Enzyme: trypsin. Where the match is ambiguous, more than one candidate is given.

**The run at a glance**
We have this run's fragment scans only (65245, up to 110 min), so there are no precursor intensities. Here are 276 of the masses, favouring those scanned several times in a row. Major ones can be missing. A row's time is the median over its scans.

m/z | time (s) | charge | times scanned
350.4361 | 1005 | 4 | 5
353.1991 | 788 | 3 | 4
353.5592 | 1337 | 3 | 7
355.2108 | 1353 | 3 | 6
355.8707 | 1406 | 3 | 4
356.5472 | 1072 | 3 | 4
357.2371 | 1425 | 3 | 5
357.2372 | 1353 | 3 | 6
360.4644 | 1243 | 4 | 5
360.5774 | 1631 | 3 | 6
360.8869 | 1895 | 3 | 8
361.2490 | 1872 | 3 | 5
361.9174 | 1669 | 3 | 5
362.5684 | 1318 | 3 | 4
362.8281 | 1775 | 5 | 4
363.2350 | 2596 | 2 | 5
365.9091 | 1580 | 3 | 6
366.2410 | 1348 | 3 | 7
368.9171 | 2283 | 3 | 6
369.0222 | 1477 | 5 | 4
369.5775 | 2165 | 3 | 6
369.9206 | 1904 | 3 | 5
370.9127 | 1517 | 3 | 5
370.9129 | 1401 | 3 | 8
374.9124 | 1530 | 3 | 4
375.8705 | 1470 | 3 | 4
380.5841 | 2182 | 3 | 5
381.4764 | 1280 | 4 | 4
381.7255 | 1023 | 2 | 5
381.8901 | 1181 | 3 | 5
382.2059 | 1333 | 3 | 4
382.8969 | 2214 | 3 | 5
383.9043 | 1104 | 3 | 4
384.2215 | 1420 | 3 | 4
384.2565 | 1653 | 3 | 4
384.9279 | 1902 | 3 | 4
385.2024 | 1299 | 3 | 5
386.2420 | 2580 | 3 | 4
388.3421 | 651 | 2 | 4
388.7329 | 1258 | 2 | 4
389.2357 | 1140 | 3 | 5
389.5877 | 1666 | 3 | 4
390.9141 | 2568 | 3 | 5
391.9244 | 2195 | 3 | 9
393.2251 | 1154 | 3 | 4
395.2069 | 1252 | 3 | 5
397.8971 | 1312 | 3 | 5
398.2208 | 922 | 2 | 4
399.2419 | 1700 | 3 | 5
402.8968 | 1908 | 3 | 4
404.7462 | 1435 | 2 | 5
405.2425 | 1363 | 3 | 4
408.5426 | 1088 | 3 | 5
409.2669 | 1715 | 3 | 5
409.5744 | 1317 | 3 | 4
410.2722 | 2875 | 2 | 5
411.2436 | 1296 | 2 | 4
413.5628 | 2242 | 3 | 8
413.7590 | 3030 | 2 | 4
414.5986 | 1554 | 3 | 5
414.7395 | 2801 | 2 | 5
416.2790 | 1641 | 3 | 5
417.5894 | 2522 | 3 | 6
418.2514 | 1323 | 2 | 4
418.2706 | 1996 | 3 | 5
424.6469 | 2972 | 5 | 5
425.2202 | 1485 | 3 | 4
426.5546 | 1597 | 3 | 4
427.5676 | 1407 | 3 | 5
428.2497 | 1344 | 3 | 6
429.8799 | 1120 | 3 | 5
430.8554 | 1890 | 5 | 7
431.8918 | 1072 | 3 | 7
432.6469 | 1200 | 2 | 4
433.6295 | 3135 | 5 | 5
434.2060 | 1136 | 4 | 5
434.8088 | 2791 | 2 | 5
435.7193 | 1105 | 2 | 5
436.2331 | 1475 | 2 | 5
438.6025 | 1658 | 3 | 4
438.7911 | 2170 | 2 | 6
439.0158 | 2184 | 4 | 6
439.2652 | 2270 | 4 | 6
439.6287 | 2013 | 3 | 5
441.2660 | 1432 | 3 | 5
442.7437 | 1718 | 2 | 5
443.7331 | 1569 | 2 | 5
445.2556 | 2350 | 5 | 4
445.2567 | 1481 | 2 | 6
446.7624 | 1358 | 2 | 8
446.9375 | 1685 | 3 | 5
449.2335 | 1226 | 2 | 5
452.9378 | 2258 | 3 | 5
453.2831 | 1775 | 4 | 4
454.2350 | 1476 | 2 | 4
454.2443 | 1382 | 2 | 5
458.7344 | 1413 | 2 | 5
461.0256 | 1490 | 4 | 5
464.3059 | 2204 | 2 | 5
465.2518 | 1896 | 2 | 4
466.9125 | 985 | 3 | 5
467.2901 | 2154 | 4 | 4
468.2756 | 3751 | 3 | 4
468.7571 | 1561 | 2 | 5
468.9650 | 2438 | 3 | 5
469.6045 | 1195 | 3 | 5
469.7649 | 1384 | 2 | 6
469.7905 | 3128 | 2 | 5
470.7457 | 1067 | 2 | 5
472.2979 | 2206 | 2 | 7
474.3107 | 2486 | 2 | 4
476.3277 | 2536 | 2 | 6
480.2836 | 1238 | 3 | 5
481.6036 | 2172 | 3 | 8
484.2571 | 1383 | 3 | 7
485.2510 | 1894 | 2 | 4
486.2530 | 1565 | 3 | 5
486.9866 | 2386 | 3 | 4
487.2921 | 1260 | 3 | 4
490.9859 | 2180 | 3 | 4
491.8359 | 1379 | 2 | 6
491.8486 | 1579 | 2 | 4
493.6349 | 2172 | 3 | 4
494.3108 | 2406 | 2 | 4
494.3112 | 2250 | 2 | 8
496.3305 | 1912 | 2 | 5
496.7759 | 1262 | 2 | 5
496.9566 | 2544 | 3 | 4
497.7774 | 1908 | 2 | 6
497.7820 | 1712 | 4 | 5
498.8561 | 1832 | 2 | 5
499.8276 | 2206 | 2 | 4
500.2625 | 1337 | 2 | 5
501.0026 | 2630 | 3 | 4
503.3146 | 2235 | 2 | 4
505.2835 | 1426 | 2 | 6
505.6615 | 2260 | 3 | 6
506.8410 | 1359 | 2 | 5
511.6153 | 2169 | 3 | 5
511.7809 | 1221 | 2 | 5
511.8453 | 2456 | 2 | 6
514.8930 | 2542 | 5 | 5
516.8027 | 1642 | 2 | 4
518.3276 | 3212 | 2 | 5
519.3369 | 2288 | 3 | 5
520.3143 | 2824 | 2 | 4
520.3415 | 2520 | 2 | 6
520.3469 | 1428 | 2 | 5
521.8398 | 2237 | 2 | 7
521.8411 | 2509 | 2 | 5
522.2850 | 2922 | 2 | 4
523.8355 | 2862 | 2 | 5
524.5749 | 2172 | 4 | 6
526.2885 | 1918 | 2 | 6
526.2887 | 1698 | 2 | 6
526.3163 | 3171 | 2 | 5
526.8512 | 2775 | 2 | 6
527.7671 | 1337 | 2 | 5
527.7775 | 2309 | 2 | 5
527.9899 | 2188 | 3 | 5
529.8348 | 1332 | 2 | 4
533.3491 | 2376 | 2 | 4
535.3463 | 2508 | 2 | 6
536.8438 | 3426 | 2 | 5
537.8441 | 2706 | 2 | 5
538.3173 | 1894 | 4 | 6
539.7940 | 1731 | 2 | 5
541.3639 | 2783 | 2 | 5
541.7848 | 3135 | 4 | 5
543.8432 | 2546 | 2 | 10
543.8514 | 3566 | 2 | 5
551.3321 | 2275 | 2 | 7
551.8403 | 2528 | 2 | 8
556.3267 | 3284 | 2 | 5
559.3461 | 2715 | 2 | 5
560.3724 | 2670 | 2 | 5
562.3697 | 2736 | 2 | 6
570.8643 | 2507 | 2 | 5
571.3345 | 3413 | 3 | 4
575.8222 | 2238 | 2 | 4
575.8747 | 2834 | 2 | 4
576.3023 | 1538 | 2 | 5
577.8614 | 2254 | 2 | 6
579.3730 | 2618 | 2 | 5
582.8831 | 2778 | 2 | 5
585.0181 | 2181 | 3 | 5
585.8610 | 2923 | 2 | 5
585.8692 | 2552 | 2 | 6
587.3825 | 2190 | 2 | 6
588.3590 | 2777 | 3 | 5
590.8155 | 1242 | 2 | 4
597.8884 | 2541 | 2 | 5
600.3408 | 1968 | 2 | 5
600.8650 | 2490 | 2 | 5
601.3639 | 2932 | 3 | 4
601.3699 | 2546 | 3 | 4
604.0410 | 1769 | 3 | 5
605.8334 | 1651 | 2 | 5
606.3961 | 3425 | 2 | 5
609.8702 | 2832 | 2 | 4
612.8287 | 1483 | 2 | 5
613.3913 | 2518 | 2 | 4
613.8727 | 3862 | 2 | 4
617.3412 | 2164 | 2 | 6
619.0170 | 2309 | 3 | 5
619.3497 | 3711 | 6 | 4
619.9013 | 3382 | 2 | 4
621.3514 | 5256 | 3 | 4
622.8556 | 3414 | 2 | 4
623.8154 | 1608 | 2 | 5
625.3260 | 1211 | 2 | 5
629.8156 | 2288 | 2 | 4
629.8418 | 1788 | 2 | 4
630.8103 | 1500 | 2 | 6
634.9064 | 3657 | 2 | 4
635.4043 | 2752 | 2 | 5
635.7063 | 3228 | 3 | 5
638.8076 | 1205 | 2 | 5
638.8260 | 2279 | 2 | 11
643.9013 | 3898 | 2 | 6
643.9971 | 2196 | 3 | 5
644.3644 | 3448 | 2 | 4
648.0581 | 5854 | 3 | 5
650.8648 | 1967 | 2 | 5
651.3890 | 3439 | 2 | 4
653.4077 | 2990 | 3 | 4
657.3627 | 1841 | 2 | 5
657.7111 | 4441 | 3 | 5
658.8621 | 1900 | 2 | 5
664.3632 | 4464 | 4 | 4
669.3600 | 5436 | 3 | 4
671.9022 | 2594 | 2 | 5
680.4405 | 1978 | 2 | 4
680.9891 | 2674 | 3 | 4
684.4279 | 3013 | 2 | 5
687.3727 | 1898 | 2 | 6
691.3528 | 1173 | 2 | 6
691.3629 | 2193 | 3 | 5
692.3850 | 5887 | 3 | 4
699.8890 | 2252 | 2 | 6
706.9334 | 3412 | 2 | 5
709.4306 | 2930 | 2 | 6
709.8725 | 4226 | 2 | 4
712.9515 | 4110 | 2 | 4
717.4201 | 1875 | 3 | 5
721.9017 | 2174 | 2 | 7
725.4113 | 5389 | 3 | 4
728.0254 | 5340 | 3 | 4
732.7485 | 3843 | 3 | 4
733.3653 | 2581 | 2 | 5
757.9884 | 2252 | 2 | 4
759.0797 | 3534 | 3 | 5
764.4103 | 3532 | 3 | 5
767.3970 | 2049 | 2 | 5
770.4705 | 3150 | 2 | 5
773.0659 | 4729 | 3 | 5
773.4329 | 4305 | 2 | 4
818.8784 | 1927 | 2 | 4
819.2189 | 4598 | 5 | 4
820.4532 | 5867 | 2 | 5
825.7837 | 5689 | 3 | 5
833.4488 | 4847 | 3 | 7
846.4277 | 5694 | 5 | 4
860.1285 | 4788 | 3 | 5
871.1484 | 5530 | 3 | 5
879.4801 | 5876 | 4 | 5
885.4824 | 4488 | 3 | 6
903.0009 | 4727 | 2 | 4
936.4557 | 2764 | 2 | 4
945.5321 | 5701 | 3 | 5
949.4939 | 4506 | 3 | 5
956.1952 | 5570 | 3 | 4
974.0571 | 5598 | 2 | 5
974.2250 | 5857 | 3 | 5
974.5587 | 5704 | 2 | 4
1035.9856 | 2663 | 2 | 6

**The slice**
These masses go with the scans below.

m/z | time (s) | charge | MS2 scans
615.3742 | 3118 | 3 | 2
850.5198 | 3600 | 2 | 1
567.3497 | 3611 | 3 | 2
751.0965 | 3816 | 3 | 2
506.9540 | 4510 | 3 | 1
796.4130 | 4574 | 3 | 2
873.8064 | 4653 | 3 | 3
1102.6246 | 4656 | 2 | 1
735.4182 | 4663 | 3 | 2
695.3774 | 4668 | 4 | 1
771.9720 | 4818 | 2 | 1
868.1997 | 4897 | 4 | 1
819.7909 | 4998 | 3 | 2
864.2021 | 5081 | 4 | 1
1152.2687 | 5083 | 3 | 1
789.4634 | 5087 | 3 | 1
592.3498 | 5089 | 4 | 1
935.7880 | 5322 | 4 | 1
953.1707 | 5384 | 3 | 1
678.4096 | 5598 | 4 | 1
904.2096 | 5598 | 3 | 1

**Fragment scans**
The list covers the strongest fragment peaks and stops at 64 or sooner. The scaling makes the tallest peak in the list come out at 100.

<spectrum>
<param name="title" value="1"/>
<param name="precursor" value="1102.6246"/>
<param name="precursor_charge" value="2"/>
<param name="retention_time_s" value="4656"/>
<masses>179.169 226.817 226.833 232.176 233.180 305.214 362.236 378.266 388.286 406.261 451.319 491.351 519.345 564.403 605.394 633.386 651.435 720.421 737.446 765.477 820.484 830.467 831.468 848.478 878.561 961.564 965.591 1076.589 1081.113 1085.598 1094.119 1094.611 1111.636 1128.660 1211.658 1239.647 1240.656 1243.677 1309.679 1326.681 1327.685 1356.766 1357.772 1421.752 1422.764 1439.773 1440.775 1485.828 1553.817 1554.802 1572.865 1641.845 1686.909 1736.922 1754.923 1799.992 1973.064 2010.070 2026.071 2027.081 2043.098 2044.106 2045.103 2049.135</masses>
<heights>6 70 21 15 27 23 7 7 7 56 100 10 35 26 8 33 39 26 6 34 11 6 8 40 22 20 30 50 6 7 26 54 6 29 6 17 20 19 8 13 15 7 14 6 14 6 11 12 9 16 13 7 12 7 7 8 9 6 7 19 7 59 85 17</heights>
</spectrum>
Proposed peptides: {"[TMTpro]-TINSQLDYSLNSLK[TMTpro]": "firm, 99%"}
Fragment ions: 305.214: cleaved tag | 378.266: a1 | 406.261: b1 | 451.319: y1 | 491.351: a2 | 519.345: b2 | 564.403: y2 | 605.394: a3 | 633.386: b3 | 651.435: y3 | 720.421: b4 | 765.477: y4 | 820.484: a5 | 830.467: b5-H2O | 848.478: b5 | 878.561: y5 | 961.564: b6 | 965.591: y6 | 1076.589: b7 | 1094.119: precursor-NH3(2+) | 1094.611: precursor-NH3(2+) isotope | 1111.636: y7-NH3 | 1128.660: y7 | 1211.658: a8 | 1239.647: b8 | 1240.656: b8 isotope | 1243.677: y8 | 1326.681: b9 | 1327.685: b9 isotope | 1356.766: y9 | 1421.752: b10-H2O | 1439.773: b10 | 1553.817: b11

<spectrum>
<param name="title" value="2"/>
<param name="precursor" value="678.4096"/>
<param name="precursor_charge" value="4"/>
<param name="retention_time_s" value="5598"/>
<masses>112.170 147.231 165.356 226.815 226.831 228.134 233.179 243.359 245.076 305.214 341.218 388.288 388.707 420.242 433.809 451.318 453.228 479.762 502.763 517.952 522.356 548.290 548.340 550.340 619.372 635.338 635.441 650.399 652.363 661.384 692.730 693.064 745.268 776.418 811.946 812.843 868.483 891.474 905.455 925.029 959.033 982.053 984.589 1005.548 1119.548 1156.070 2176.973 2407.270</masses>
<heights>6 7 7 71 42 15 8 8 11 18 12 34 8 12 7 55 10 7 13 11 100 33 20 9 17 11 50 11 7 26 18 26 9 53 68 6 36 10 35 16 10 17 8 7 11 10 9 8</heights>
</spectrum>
Proposed peptides: {"[TMTpro]-DQIDEVDK[TMTpro]ALLNLLAK[TMTpro]": "firm, 99%"}
Fragment ions: 228.134: int(LN) | 245.076: int(DE) | 305.214: cleaved tag | 341.218: int(LLN) | 420.242: b1 | 451.318: y1 | 522.356: y2 | 548.340: int(DK[TMTpro]) | 619.372: int(DK[TMTpro]A) | 635.441: y3 | 661.384: b3 | 776.418: b4 | 811.946: b9(2+) | 868.483: b10(2+) | 905.455: b5 | 925.029: b11(2+) | 982.053: b12(2+) | 1119.548: b7

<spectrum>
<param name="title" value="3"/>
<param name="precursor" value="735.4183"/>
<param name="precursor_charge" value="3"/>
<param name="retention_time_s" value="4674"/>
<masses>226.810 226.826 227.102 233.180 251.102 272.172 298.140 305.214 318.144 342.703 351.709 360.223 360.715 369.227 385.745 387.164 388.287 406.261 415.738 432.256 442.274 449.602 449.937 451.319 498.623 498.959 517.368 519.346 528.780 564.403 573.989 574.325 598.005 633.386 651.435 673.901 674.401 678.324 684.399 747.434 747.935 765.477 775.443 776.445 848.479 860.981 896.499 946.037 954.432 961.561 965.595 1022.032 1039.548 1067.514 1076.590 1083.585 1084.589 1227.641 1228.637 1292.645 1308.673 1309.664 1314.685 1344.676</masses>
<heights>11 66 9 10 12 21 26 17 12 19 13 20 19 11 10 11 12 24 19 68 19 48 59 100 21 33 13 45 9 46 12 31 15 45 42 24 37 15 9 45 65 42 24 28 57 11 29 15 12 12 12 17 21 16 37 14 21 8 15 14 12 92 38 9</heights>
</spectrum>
The same neutral mass as scan 1, in a different charge state and at about the same time. The peaks in common include scan 1's b5, b6, b7, y1, y2, y3, y4 and y6.
Proposed peptides: {"[TMTpro]-TINSQLDYSLNSLK[TMTpro]": "firm, 99%"}
Fragment ions: 305.214: cleaved tag | 406.261: b1 | 451.319: y1 | 519.346: b2 | 564.403: y2 | 633.386: b3 | 651.435: y3 | 765.477: y4 | 848.479: b5 | 961.561: b6 | 965.595: y6 | 1076.590: b7 | 1308.673: b9-H2O | 1309.664: b9-NH3

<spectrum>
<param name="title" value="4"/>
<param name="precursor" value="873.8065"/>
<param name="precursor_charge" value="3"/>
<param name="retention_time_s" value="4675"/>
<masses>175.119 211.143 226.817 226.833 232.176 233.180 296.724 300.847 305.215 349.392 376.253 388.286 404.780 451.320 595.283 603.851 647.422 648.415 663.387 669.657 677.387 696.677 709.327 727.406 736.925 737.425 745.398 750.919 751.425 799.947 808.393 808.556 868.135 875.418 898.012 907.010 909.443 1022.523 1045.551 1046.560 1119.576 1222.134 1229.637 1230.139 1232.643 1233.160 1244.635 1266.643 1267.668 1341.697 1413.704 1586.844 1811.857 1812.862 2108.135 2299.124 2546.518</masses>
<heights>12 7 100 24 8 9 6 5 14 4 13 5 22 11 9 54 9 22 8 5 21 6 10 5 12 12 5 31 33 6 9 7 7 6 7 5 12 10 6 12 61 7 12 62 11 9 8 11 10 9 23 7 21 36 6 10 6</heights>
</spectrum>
Proposed peptides: {"[TMTpro]-AK[TMTpro]PGQ[Deamidated]DFFPLTVNYQER": "good, 90%"}
Fragment ions: 175.119: y1 | 305.215: cleaved tag | 376.253: b1 | 404.780: b2(2+) | 595.283: y4 | 603.851: b6(2+) | 677.387: b7(2+) | 709.327: y5 | 750.919: b8(2+) | 751.425: b8(2+) isotope | 808.393: y6 | 808.556: b2 | 868.135: precursor-NH3(3+) | 909.443: y7 | 1022.523: y8 | 1119.576: y9 | 1266.643: y10 | 1413.704: y11 | 1811.857: y15 | 1812.862: y15 isotope

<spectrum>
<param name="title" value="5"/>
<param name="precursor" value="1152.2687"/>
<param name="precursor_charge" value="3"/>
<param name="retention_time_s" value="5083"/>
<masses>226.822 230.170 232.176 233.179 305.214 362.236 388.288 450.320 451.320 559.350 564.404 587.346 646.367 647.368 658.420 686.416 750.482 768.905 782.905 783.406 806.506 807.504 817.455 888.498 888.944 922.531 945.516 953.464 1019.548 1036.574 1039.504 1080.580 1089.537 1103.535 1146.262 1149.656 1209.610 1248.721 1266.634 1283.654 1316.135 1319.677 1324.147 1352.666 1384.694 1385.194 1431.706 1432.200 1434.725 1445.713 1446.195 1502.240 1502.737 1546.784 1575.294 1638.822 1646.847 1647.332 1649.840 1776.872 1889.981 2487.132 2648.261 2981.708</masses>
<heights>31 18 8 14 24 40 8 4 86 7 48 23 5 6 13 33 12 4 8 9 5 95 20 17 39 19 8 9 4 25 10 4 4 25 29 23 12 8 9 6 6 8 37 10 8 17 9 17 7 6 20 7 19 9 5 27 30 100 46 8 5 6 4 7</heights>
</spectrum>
Proposed peptides: {"[TMTpro]-GPQVMAGYWNRPDETAQVLNDGWLK[TMTpro] with an M+1 precursor": "firm, 99%"}
Fragment ions: 305.214: cleaved tag | 362.236: b1 | 451.320: y1 | 559.350: a3 | 564.404: y2 | 587.346: b3 | 658.420: a4 | 686.416: b4 | 750.482: y3 | 782.905: b11(2+) | 783.406: b11(2+) isotope | 807.504: y4 | 817.455: b5 | 888.498: b6 | 888.944: b13(2+) | 922.531: y5 | 945.516: b7 | 953.464: b14(2+) | 1019.548: y6-NH3 | 1036.574: y6 | 1039.504: b16(2+) | 1080.580: y16(2+) | 1103.535: b17(2+) | 1146.262: precursor-NH3(3+) | 1149.656: y7 | 1209.610: b19(2+) | 1248.721: y8 | 1266.634: b20(2+) | 1283.654: y19(2+) | 1324.147: b21(2+) | 1352.666: b22(2+) | 1384.694: y21(2+) | 1385.194: y21(2+) isotope | 1502.240: b24(2+) | 1502.737: b24(2+) isotope | 1546.784: y24(2+) | 1776.872: b13 | 1889.981: y14

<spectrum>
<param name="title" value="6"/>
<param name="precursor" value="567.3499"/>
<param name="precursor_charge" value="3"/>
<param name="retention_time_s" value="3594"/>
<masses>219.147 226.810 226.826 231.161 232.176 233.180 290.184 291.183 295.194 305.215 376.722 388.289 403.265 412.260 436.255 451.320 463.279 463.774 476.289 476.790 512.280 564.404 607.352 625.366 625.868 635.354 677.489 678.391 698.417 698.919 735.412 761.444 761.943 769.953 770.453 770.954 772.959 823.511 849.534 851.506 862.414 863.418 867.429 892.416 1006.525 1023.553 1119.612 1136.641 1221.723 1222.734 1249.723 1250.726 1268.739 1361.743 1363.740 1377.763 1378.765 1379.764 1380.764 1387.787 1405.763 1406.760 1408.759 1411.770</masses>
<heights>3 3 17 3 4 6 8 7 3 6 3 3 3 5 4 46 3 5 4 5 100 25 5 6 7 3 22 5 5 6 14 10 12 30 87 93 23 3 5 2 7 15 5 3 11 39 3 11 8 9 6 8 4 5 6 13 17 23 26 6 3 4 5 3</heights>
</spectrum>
Proposed peptides: {"[TMTpro]-RYAGVGDIIK[TMTpro]": "firm, 99%"}
Fragment ions: 231.161: b1(2+) | 305.215: cleaved tag | 376.722: b4(2+) | 451.320: y1 | 512.280: b7(2+) | 564.404: y2 | 607.352: b2-NH3 | 625.366: b9(2+) | 625.868: b9(2+) isotope | 677.489: y3 | 678.391: b3-NH3 | 735.412: b4-NH3 | 823.511: a5 | 849.534: y5 | 851.506: b5 | 1006.525: b7-NH3 | 1023.553: b7 | 1119.612: b8-NH3 | 1136.641: b8 | 1221.723: y9-H2O | 1222.734: y9-H2O isotope | 1249.723: b9 | 1250.726: b9 isotope

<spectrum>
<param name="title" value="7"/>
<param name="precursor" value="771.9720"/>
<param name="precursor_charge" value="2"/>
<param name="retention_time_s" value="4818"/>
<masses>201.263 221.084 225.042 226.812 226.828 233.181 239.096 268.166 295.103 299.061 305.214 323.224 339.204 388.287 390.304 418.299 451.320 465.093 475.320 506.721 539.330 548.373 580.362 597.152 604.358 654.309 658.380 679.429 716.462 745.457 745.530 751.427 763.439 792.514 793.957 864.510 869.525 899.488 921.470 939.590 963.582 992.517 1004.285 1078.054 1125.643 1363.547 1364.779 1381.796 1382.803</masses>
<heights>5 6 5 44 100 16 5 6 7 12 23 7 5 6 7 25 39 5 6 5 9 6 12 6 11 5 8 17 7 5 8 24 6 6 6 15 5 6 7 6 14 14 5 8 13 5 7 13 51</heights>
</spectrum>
Proposed peptides: {"[TMTpro]-LGEFIVEK[TMTpro]": "firm, 99%"}
Fragment ions: 305.214: cleaved tag | 390.304: a1 | 418.299: b1 | 451.320: y1 | 475.320: b2 | 580.362: y2 | 604.358: b3 | 679.429: y3 | 751.427: b4 | 792.514: y4 | 864.510: b5 | 939.590: y5 | 963.582: b6 | 1125.643: y7

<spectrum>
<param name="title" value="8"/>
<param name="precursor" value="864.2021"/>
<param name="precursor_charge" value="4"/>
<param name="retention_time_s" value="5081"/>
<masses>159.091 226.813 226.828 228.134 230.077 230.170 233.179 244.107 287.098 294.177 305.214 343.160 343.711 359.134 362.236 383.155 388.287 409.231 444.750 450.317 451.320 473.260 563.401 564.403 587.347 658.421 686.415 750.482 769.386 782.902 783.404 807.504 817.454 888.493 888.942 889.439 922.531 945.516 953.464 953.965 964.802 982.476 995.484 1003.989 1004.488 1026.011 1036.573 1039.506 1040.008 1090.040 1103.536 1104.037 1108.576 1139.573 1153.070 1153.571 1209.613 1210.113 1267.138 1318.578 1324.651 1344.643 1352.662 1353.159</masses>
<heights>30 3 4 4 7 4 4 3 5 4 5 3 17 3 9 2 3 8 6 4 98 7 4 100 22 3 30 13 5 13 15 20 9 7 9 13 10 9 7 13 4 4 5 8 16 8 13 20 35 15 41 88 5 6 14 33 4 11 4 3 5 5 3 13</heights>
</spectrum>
Proposed peptides: {"[TMTpro]-GPQVMAGYWNRPDETAQVLNDGWLK[TMTpro]": "firm, 99%"}
Fragment ions: 159.091: immonium W | 228.134: int(QV) | 230.077: int(ND) | 244.107: int(GW) | 287.098: int(NDG) | 305.214: cleaved tag | 343.160: int(LND) | 359.134: int(DGW) | 362.236: b1 | 451.320: y1 | 564.403: y2 | 587.347: b3 | 658.421: a4 | 686.415: b4 | 750.482: y3 | 782.902: b11(2+) | 783.404: b11(2+) isotope | 807.504: y4 | 817.454: b5 | 888.493: b6 | 888.942: b13(2+) | 889.439: b13(2+) isotope | 922.531: y5 | 945.516: b7 | 953.464: b14(2+) | 953.965: b14(2+) isotope | 995.484: b15-NH3(2+) | 1003.989: b15(2+) | 1004.488: b15(2+) isotope | 1036.573: y6 | 1039.506: b16(2+) | 1040.008: b16(2+) isotope | 1103.536: b17(2+) | 1104.037: b17(2+) isotope | 1108.576: b8 | 1153.070: b18(2+) | 1153.571: b18(2+) isotope | 1209.613: b19(2+) | 1210.113: b19(2+) isotope | 1352.662: b22(2+)

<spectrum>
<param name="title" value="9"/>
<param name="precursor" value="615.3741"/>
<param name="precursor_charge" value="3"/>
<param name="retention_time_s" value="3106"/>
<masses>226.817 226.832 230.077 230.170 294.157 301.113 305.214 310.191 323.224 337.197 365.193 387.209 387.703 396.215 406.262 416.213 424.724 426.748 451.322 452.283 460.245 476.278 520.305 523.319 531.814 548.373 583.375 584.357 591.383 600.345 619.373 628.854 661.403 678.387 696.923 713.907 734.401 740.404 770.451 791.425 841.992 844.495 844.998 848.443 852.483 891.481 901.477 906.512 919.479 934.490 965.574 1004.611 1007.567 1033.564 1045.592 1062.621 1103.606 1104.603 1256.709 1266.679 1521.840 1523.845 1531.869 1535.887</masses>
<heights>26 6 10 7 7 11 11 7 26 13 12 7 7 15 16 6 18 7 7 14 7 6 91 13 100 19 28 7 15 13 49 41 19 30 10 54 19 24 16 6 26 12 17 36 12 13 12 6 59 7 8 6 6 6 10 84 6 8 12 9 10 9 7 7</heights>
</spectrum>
Proposed peptides: {"[TMTpro]-FAPK[TMTpro]DEPK[TMTpro]": "good, 90%"}
Fragment ions: 305.214: cleaved tag | 451.322: y1 | 452.283: b1 | 523.319: b2 | 548.373: y2 | 584.357: b5(2+) | 661.403: y6(2+) | 696.923: y7(2+)

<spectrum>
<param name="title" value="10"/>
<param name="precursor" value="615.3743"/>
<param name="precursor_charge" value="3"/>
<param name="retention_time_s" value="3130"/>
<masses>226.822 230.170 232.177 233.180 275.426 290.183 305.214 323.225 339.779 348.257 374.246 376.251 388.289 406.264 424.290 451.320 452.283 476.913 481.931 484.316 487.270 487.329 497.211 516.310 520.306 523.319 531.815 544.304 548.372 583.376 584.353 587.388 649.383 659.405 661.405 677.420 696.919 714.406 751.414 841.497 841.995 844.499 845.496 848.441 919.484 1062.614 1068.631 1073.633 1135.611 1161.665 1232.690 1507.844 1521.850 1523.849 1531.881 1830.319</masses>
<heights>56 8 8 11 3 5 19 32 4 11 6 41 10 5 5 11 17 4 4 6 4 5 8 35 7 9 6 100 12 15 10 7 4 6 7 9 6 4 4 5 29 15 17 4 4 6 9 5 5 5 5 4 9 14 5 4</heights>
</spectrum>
Same precursor as scan 9 and at about the same time. Shared peaks include scan 9's b1, b2, b5(2+), y1, y2, y6(2+) and y7(2+).
Proposed peptides: {"[TMTpro]-FAPK[TMTpro]DEPK[TMTpro]": "good, 90%"}
Fragment ions: 305.214: cleaved tag | 424.290: a1 | 451.320: y1 | 452.283: b1 | 523.319: b2 | 548.372: y2 | 584.353: b5(2+) | 659.405: y3-H2O | 661.405: y6(2+) | 677.420: y3 | 696.919: y7(2+)

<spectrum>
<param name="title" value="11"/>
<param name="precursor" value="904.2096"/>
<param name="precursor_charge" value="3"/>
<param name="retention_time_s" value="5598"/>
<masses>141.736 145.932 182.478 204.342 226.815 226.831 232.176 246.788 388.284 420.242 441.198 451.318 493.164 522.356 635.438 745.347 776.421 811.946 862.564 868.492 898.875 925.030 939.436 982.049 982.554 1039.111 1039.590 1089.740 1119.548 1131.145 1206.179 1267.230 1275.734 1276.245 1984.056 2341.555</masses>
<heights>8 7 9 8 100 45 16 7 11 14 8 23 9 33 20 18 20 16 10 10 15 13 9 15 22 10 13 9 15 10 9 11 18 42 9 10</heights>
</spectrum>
The same neutral mass as scan 2, in a different charge state and at about the same time. The peaks in common include scan 2's b7, b9(2+), b10(2+), b11(2+), b12(2+), y1, y2 and y3.
Proposed peptides: {"[TMTpro]-DQIDEVDK[TMTpro]ALLNLLAK[TMTpro]": "firm, 99%"}
Fragment ions: 420.242: b1 | 451.318: y1 | 522.356: y2 | 635.438: y3 | 811.946: b9(2+) | 862.564: y5 | 868.492: b10(2+) | 925.030: b11(2+) | 982.049: b12(2+) | 982.554: b12(2+) isotope | 1119.548: b7

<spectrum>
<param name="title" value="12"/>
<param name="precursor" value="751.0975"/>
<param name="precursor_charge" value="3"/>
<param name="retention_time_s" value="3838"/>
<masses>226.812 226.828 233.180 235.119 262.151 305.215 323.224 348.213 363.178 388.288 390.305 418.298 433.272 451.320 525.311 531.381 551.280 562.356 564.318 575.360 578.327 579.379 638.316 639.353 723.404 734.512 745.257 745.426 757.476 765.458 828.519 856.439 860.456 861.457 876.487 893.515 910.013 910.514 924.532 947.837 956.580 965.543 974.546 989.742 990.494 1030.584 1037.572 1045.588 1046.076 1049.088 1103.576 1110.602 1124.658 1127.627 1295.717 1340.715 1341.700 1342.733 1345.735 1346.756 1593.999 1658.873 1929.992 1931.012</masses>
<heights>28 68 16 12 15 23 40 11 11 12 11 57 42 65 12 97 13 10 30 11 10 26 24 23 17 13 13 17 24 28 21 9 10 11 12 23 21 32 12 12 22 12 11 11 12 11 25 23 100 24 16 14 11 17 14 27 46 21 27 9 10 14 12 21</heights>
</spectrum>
Proposed peptides: {"[TMTpro]-LIPEAQPAPHQWQK[TMTpro]": "firm, 99%"}
Fragment ions: 305.215: cleaved tag | 363.178: int(PHQ) | 390.305: a1 | 418.298: b1 | 451.320: y1 | 531.381: b2 | 562.356: y2-NH3 | 564.318: y6(2+) | 579.379: y2 | 745.426: precursor-NH3(3+) | 757.476: b4 | 765.458: y3 | 828.519: b5 | 876.487: y4-NH3 | 893.515: y4 | 956.580: b6 | 1030.584: y5 | 1110.602: y6-NH3 | 1124.658: b8 | 1127.627: y6 | 1295.717: y8

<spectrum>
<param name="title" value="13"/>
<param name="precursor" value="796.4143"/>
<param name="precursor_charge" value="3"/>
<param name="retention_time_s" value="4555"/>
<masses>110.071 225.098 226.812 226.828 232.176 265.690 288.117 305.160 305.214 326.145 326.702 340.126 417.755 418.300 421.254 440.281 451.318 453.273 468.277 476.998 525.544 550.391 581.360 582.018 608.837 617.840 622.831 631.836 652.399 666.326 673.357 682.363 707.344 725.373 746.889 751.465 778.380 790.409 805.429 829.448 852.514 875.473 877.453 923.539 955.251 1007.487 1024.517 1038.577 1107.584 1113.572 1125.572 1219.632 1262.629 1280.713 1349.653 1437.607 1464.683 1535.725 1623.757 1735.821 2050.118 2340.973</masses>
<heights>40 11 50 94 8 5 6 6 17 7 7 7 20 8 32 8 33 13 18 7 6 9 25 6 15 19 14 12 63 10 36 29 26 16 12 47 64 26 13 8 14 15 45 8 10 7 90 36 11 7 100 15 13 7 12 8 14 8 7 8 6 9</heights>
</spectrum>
Proposed peptides: {"[TMTpro]-YLAVTADSHTFVAGNDVFR": "firm, 99%"}
Fragment ions: 110.071: immonium H | 225.098: int(SH) | 288.117: int(TAD) | 305.160: y2-NH3 | 305.214: cleaved tag | 326.145: int(SHT) | 340.126: int(DSH) | 421.254: y3 | 440.281: a1 | 468.277: b1 | 581.360: b2 | 622.831: b9-H2O(2+) | 631.836: b9(2+) | 652.399: b3 | 666.326: y12-H2O(2+) | 673.357: b10-H2O(2+) | 682.363: b10(2+) | 707.344: y6 | 746.889: b11-H2O(2+) | 751.465: b4 | 778.380: y7 | 790.409: precursor-H2O(3+) | 805.429: b12(2+) | 852.514: b5 | 877.453: y8 | 923.539: b6 | 1007.487: y9-NH3 | 1024.517: y9 | 1038.577: b7 | 1107.584: b8-H2O | 1125.572: y10 | 1262.629: y11 | 1349.653: y12 | 1464.683: y13 | 1535.725: y14 | 1735.821: y16

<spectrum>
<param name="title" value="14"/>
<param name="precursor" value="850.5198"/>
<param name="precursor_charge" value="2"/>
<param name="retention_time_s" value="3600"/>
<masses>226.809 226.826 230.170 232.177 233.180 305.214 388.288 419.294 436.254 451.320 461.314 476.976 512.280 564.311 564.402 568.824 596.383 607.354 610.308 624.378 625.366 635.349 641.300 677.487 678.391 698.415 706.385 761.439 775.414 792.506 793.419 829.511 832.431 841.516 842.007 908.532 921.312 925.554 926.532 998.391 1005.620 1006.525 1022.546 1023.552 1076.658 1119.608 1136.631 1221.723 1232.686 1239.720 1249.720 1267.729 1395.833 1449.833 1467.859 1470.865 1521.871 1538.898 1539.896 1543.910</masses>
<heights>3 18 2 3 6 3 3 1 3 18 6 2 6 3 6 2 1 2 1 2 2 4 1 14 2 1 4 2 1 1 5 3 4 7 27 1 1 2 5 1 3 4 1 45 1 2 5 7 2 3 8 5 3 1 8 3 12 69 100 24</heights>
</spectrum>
The same neutral mass as scan 6, in a different charge state and at about the same time. The peaks in common include that scan's b7, b7(2+), b8, b9, b9(2+), y1, y2 and y3.
Proposed peptides: {"[TMTpro]-RYAGVGDIIK[TMTpro]": "firm, 99%"}
Fragment ions: 305.214: cleaved tag | 451.320: y1 | 461.314: b1 | 512.280: b7(2+) | 564.402: y2 | 568.824: b8(2+) | 596.383: a2 | 607.354: b2-NH3 | 624.378: b2 | 625.366: b9(2+) | 677.487: y3 | 678.391: b3-NH3 | 792.506: y4 | 841.516: precursor-H2O(2+) | 842.007: precursor-NH3(2+) | 908.532: b6 | 1005.620: y7 | 1006.525: b7-NH3 | 1023.552: b7 | 1076.658: y8 | 1119.608: b8-NH3 | 1136.631: b8 | 1221.723: y9-H2O | 1232.686: b9-NH3 | 1239.720: y9 | 1249.720: b9

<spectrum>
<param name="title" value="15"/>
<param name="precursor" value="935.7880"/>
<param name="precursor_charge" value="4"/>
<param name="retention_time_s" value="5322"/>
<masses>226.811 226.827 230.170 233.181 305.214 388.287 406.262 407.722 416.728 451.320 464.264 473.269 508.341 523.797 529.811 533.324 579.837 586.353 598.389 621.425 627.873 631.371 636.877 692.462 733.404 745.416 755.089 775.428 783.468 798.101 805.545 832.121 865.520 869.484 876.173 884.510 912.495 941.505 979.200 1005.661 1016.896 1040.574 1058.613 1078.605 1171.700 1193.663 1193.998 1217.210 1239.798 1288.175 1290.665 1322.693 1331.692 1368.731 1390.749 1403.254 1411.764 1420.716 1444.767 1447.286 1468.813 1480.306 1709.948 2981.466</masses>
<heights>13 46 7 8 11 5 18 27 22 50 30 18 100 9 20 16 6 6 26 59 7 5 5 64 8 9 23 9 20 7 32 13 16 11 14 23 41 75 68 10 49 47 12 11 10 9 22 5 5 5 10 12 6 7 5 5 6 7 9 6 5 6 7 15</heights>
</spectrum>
Proposed peptides: {"[TMTpro]-LDAEGYPERLPLK[TMTpro]GDETLESLLALGK[TMTpro]": "good, 90%"}
Fragment ions: 305.214: cleaved tag | 451.320: y1 | 508.341: y2 | 533.324: b2 | 586.353: b3-H2O | 621.425: y3 | 692.462: y4 | 733.404: b4 | 755.089: b15(3+) | 798.101: b16(3+) | 805.545: y5 | 869.484: b18(3+) | 912.495: b19(3+) | 941.505: b20(3+) | 979.200: b21(3+) | 1005.661: y7 | 1016.896: b22(3+) | 1040.574: b23(3+) | 1403.254: b20-NH3(2+) | 1411.764: b20(2+)

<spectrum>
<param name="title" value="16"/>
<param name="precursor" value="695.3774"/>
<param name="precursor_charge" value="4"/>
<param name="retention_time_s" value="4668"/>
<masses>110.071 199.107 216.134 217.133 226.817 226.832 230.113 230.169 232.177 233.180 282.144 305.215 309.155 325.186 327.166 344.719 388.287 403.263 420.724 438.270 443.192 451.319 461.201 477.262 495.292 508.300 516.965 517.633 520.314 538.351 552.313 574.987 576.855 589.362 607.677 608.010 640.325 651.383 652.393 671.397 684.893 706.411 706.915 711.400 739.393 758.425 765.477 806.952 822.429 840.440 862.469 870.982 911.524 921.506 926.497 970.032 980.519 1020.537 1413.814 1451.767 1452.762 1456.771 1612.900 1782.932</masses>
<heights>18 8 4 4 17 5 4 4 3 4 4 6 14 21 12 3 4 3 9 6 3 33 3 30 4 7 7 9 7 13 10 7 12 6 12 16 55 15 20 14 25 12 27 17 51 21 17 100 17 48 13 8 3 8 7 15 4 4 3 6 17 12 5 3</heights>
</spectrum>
Proposed peptides: {"[TMTpro]-GDYVTPTQPFSELSFRPTK[TMTpro]": "firm, 99%"}
Fragment ions: 199.107: int(TP) | 230.113: int(TQ) | 305.215: cleaved tag | 309.155: int(PTQ-H2O) | 327.166: int(PTQ) | 403.263: y4(2+) | 451.319: y1 | 461.201: int(PFSE) | 477.262: b2 | 520.314: y6(2+) | 576.855: y7(2+) | 640.325: b3 | 684.893: y9(2+) | 711.400: a4 | 739.393: b4 | 758.425: y10(2+) | 806.952: y11(2+) | 822.429: b5-H2O | 840.440: b5 | 862.469: y12-NH3(2+) | 870.982: y12(2+) | 921.506: y13(2+) | 970.032: y14(2+) | 1020.537: b7-H2O | 1612.900: y11

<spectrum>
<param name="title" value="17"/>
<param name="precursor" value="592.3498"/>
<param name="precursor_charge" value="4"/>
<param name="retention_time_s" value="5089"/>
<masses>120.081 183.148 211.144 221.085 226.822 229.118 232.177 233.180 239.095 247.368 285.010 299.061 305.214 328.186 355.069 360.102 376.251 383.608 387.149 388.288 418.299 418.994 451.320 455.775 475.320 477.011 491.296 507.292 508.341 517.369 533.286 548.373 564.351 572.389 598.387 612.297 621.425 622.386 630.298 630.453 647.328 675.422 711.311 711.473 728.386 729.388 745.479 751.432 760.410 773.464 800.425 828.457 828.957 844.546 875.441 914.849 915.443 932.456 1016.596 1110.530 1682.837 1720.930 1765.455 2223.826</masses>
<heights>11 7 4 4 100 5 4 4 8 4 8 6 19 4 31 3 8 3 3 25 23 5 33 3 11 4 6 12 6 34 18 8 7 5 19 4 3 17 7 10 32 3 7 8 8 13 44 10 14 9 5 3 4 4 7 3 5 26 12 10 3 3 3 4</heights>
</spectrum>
Proposed peptides: {"[TMTpro]-LGFEEDDLK[TMTpro]LFK[TMTpro]": "firm, 99%"}
Fragment ions: 120.081: immonium F | 305.214: cleaved tag | 360.102: int(EDD) | 418.299: b1 | 451.320: y1 | 475.320: b2 | 572.389: y4(2+) | 598.387: y2 | 622.386: b3 | 711.473: y3 | 751.432: b4 | 828.457: b9(2+) | 828.957: b9(2+) isotope | 1110.530: b7

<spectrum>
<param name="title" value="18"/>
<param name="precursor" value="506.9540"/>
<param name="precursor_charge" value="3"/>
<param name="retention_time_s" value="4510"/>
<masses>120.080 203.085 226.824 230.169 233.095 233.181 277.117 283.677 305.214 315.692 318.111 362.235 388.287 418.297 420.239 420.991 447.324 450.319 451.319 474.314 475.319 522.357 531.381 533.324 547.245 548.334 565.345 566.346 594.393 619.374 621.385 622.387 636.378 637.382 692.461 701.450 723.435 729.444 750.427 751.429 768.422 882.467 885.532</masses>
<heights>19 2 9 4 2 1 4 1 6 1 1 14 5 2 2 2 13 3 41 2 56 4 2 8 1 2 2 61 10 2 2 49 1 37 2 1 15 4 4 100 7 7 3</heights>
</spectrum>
Proposed peptides: {"[TMTpro]-GLFEMADK[TMTpro]": "firm, 99%"}
Fragment ions: 120.080: immonium F | 203.085: int(MA) | 277.117: int(FE) | 283.677: y2(2+) | 305.214: cleaved tag | 318.111: int(MAD) | 362.235: b1 | 447.324: a2 | 451.319: y1 | 475.319: b2 | 548.334: y2-H2O | 566.346: y2 | 594.393: a3 | 619.374: y3-H2O | 622.387: b3 | 637.382: y3 | 723.435: a4 | 751.429: b4 | 768.422: y4 | 882.467: b5

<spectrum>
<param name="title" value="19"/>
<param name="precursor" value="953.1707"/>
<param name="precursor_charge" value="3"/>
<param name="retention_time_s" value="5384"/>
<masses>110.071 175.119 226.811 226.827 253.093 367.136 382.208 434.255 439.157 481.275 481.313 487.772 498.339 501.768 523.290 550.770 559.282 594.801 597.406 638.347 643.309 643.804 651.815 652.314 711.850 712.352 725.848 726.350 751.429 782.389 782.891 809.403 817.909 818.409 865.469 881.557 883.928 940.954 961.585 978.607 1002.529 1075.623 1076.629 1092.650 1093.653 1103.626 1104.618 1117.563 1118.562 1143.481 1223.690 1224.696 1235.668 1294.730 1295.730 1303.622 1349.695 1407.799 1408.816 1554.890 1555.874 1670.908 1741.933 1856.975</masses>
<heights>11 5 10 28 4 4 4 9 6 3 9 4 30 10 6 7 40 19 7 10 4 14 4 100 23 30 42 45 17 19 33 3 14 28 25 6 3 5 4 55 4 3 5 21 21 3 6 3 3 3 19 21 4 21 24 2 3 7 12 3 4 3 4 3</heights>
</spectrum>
Proposed peptides: {"[TMTpro]-EFGINHDADFLAMNPNGLVPLLR": "firm, 99%"}
Fragment ions: 110.071: immonium H | 175.119: y1 | 253.093: int(HD) | 367.136: int(NHD) | 382.208: int(PNGL) | 434.255: b1 | 439.157: int(HDAD) | 481.275: int(PNGLV) | 481.313: y4-NH3 | 498.339: y4 | 501.768: b6(2+) | 550.770: b7-NH3(2+) | 559.282: b7(2+) | 594.801: b8(2+) | 597.406: y5 | 638.347: b3 | 643.309: b9-H2O(2+) | 643.804: b9-NH3(2+) | 652.314: b9(2+) | 725.848: b10(2+) | 726.350: b10(2+) isotope | 751.429: b4 | 782.389: b11(2+) | 782.891: b11(2+) isotope | 817.909: b12(2+) | 865.469: b5 | 881.557: y8 | 961.585: y9-NH3 | 978.607: y9 | 1002.529: b6 | 1075.623: y10-NH3 | 1092.650: y10 | 1093.653: y10 isotope | 1117.563: b7 | 1118.562: b7 isotope | 1223.690: y11 | 1224.696: y11 isotope | 1294.730: y12 | 1295.730: y12 isotope | 1303.622: b9 | 1407.799: y13 | 1554.890: y14

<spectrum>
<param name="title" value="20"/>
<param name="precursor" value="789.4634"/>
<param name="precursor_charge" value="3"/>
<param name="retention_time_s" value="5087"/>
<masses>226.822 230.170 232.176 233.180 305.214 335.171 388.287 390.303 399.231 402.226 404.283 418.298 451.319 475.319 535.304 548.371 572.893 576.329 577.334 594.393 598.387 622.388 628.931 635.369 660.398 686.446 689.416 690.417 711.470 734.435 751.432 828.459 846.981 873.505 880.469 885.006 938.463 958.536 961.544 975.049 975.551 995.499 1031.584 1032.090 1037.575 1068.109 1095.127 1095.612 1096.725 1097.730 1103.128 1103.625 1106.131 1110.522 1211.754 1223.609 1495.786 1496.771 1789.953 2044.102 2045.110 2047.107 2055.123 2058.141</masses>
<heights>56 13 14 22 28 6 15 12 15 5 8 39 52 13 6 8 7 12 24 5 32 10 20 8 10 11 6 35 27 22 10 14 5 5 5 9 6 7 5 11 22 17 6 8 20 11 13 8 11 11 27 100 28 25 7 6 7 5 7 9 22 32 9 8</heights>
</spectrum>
Same neutral mass as scan 17, at another charge and at about the same time. The peaks in common include scan 17's b2, b3, b4, b7, b9(2+), y1, y2 and y3.
Proposed peptides: {"[TMTpro]-LGFEEDDLK[TMTpro]LFK[TMTpro]": "firm, 99%"}
Fragment ions: 305.214: cleaved tag | 390.303: a1 | 418.298: b1 | 451.319: y1 | 475.319: b2 | 594.393: a3 | 598.387: y2 | 622.388: b3 | 628.931: y5(2+) | 686.446: y6(2+) | 711.470: y3 | 751.432: b4 | 828.459: b9(2+) | 880.469: b5 | 885.006: b10(2+) | 958.536: b11(2+) | 975.049: y11(2+) | 975.551: y11(2+) isotope | 995.499: b6 | 1110.522: b7 | 1223.609: b8

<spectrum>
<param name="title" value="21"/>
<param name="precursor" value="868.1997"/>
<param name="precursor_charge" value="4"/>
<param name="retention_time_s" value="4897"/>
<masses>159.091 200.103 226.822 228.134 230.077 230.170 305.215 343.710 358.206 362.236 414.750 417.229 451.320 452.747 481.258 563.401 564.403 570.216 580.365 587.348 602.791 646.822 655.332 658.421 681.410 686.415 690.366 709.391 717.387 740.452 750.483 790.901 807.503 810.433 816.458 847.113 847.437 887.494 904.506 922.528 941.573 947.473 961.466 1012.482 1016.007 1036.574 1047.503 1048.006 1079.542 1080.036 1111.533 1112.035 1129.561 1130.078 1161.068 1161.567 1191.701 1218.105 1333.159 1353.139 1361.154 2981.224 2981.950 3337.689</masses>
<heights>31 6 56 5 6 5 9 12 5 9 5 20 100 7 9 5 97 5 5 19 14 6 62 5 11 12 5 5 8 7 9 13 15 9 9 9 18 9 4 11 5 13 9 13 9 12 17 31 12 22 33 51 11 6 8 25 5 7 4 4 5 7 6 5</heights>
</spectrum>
Compared with scan 8, this peptide measures about 15.99 Da heavier. The peaks in common include scan 8's b3, b4, y1, y2, y3, y4, y5 and y6. Moved by the same mass, divided by the ion's charge: that scan's b11(2+) to 790.901, b14(2+) to 961.466, b16(2+) to 1047.503, b17(2+) to 1111.533, b18(2+) to 1161.068.
Proposed peptides: {"[TMTpro]-GPQVM[Oxidation]AGYWNRPDETAQVLNDGWLK[TMTpro]": "firm, 99%"}
Fragment ions: 159.091: immonium W | 200.103: int(AQ) | 228.134: int(QV) | 230.077: int(ND) | 305.215: cleaved tag | 362.236: b1 | 451.320: y1 | 564.403: y2 | 587.348: b3 | 658.421: a4 | 686.415: b4 | 750.483: y3 | 790.901: b11(2+) | 807.503: y4 | 922.528: y5 | 961.466: b14(2+) | 1036.574: y6 | 1047.503: b16(2+) | 1048.006: b16(2+) isotope | 1111.533: b17(2+) | 1112.035: b17(2+) isotope | 1161.068: b18(2+)

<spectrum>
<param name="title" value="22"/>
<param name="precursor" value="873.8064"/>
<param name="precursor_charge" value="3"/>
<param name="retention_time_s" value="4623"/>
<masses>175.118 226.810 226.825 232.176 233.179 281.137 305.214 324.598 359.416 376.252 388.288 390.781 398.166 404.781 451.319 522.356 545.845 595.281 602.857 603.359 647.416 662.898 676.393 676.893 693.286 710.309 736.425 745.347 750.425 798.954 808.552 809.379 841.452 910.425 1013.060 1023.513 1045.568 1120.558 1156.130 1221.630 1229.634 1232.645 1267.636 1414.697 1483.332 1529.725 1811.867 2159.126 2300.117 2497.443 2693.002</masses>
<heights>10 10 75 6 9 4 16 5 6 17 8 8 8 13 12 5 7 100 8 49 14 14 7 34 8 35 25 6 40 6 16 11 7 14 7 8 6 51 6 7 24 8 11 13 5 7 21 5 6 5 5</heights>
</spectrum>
Same precursor as scan 4. A modification may sit on another residue here, which would move the fragments between the two sites. Shared peaks include scan 4's b1, b2, b2(2+), y1, y4 and y15.
Proposed peptides: {"[TMTpro]-AK[TMTpro]PGQDFFPLTVN[Deamidated]YQER": "firm, 98%"}
Fragment ions: 175.118: y1 | 305.214: cleaved tag | 376.252: b1 | 398.166: int(PGQD) | 404.781: b2(2+) | 545.845: b5(2+) | 595.281: y4 | 603.359: b6(2+) | 676.893: b7(2+) | 693.286: y5-NH3 | 710.309: y5 | 750.425: b8(2+) | 798.954: b9(2+) | 808.552: b2 | 809.379: y6 | 910.425: y7 | 1013.060: b13(2+) | 1023.513: y8 | 1120.558: y9 | 1267.636: y10 | 1414.697: y11 | 1529.725: y12 | 1811.867: y15

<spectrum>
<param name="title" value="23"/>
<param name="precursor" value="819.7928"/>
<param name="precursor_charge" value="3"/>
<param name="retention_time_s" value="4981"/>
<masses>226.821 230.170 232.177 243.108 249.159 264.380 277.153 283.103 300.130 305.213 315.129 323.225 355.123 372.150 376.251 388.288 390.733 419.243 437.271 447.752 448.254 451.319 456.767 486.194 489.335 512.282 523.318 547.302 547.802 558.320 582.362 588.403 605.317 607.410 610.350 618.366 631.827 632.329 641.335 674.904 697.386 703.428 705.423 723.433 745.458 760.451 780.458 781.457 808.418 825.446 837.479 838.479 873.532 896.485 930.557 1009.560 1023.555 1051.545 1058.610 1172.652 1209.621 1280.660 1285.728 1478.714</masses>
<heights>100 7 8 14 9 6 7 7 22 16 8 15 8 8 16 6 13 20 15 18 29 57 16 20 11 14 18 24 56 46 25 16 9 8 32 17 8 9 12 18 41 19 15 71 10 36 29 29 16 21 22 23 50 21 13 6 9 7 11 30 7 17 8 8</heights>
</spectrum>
Proposed peptides: {"[TMTpro]-ALVDGIGQGGIYLAQN[Deamidated]MK[TMTpro]": "firm, 98%"}
Fragment ions: 243.108: int(GQG) | 300.130: int(GQGG) | 305.213: cleaved tag | 315.129: int(AQN[Deamidated]) | 376.251: b1 | 451.319: y1 | 489.335: b2 | 582.362: y2 | 588.403: b3 | 697.386: y3 | 703.428: b4 | 760.451: b5 | 808.418: y4-NH3 | 825.446: y4 | 873.532: b6 | 896.485: y5 | 930.557: b7 | 1009.560: y6 | 1058.610: b8 | 1172.652: b10 | 1285.728: b11

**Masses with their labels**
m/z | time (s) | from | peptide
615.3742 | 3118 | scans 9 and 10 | [TMTpro]-FAPK[TMTpro]DEPK[TMTpro]
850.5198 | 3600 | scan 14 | [TMTpro]-RYAGVGDIIK[TMTpro]
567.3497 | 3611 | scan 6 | [TMTpro]-RYAGVGDIIK[TMTpro]
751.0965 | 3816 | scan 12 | [TMTpro]-LIPEAQPAPHQWQK[TMTpro]
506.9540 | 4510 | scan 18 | [TMTpro]-GLFEMADK[TMTpro]
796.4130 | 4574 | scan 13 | [TMTpro]-YLAVTADSHTFVAGNDVFR
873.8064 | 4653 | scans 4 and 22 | [TMTpro]-AK[TMTpro]PGQDFFPLTVN[Deamidated]YQER
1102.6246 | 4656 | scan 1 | [TMTpro]-TINSQLDYSLNSLK[TMTpro]
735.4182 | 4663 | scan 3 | [TMTpro]-TINSQLDYSLNSLK[TMTpro]
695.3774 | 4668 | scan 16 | [TMTpro]-GDYVTPTQPFSELSFRPTK[TMTpro]
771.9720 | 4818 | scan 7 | [TMTpro]-LGEFIVEK[TMTpro]
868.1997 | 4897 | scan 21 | [TMTpro]-GPQVM[Oxidation]AGYWNRPDETAQVLNDGWLK[TMTpro]
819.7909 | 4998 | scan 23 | [TMTpro]-ALVDGIGQGGIYLAQN[Deamidated]MK[TMTpro]
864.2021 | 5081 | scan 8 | [TMTpro]-GPQVMAGYWNRPDETAQVLNDGWLK[TMTpro]
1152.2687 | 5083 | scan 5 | [TMTpro]-GPQVMAGYWNRPDETAQVLNDGWLK[TMTpro] with an M+1 precursor
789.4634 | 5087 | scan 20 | [TMTpro]-LGFEEDDLK[TMTpro]LFK[TMTpro]
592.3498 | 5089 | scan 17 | [TMTpro]-LGFEEDDLK[TMTpro]LFK[TMTpro]
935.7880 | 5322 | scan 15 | [TMTpro]-LDAEGYPERLPLK[TMTpro]GDETLESLLALGK[TMTpro]
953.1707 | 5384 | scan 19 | [TMTpro]-EFGINHDADFLAMNPNGLVPLLR
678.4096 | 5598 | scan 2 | [TMTpro]-DQIDEVDK[TMTpro]ALLNLLAK[TMTpro]
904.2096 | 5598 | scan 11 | [TMTpro]-DQIDEVDK[TMTpro]ALLNLLAK[TMTpro]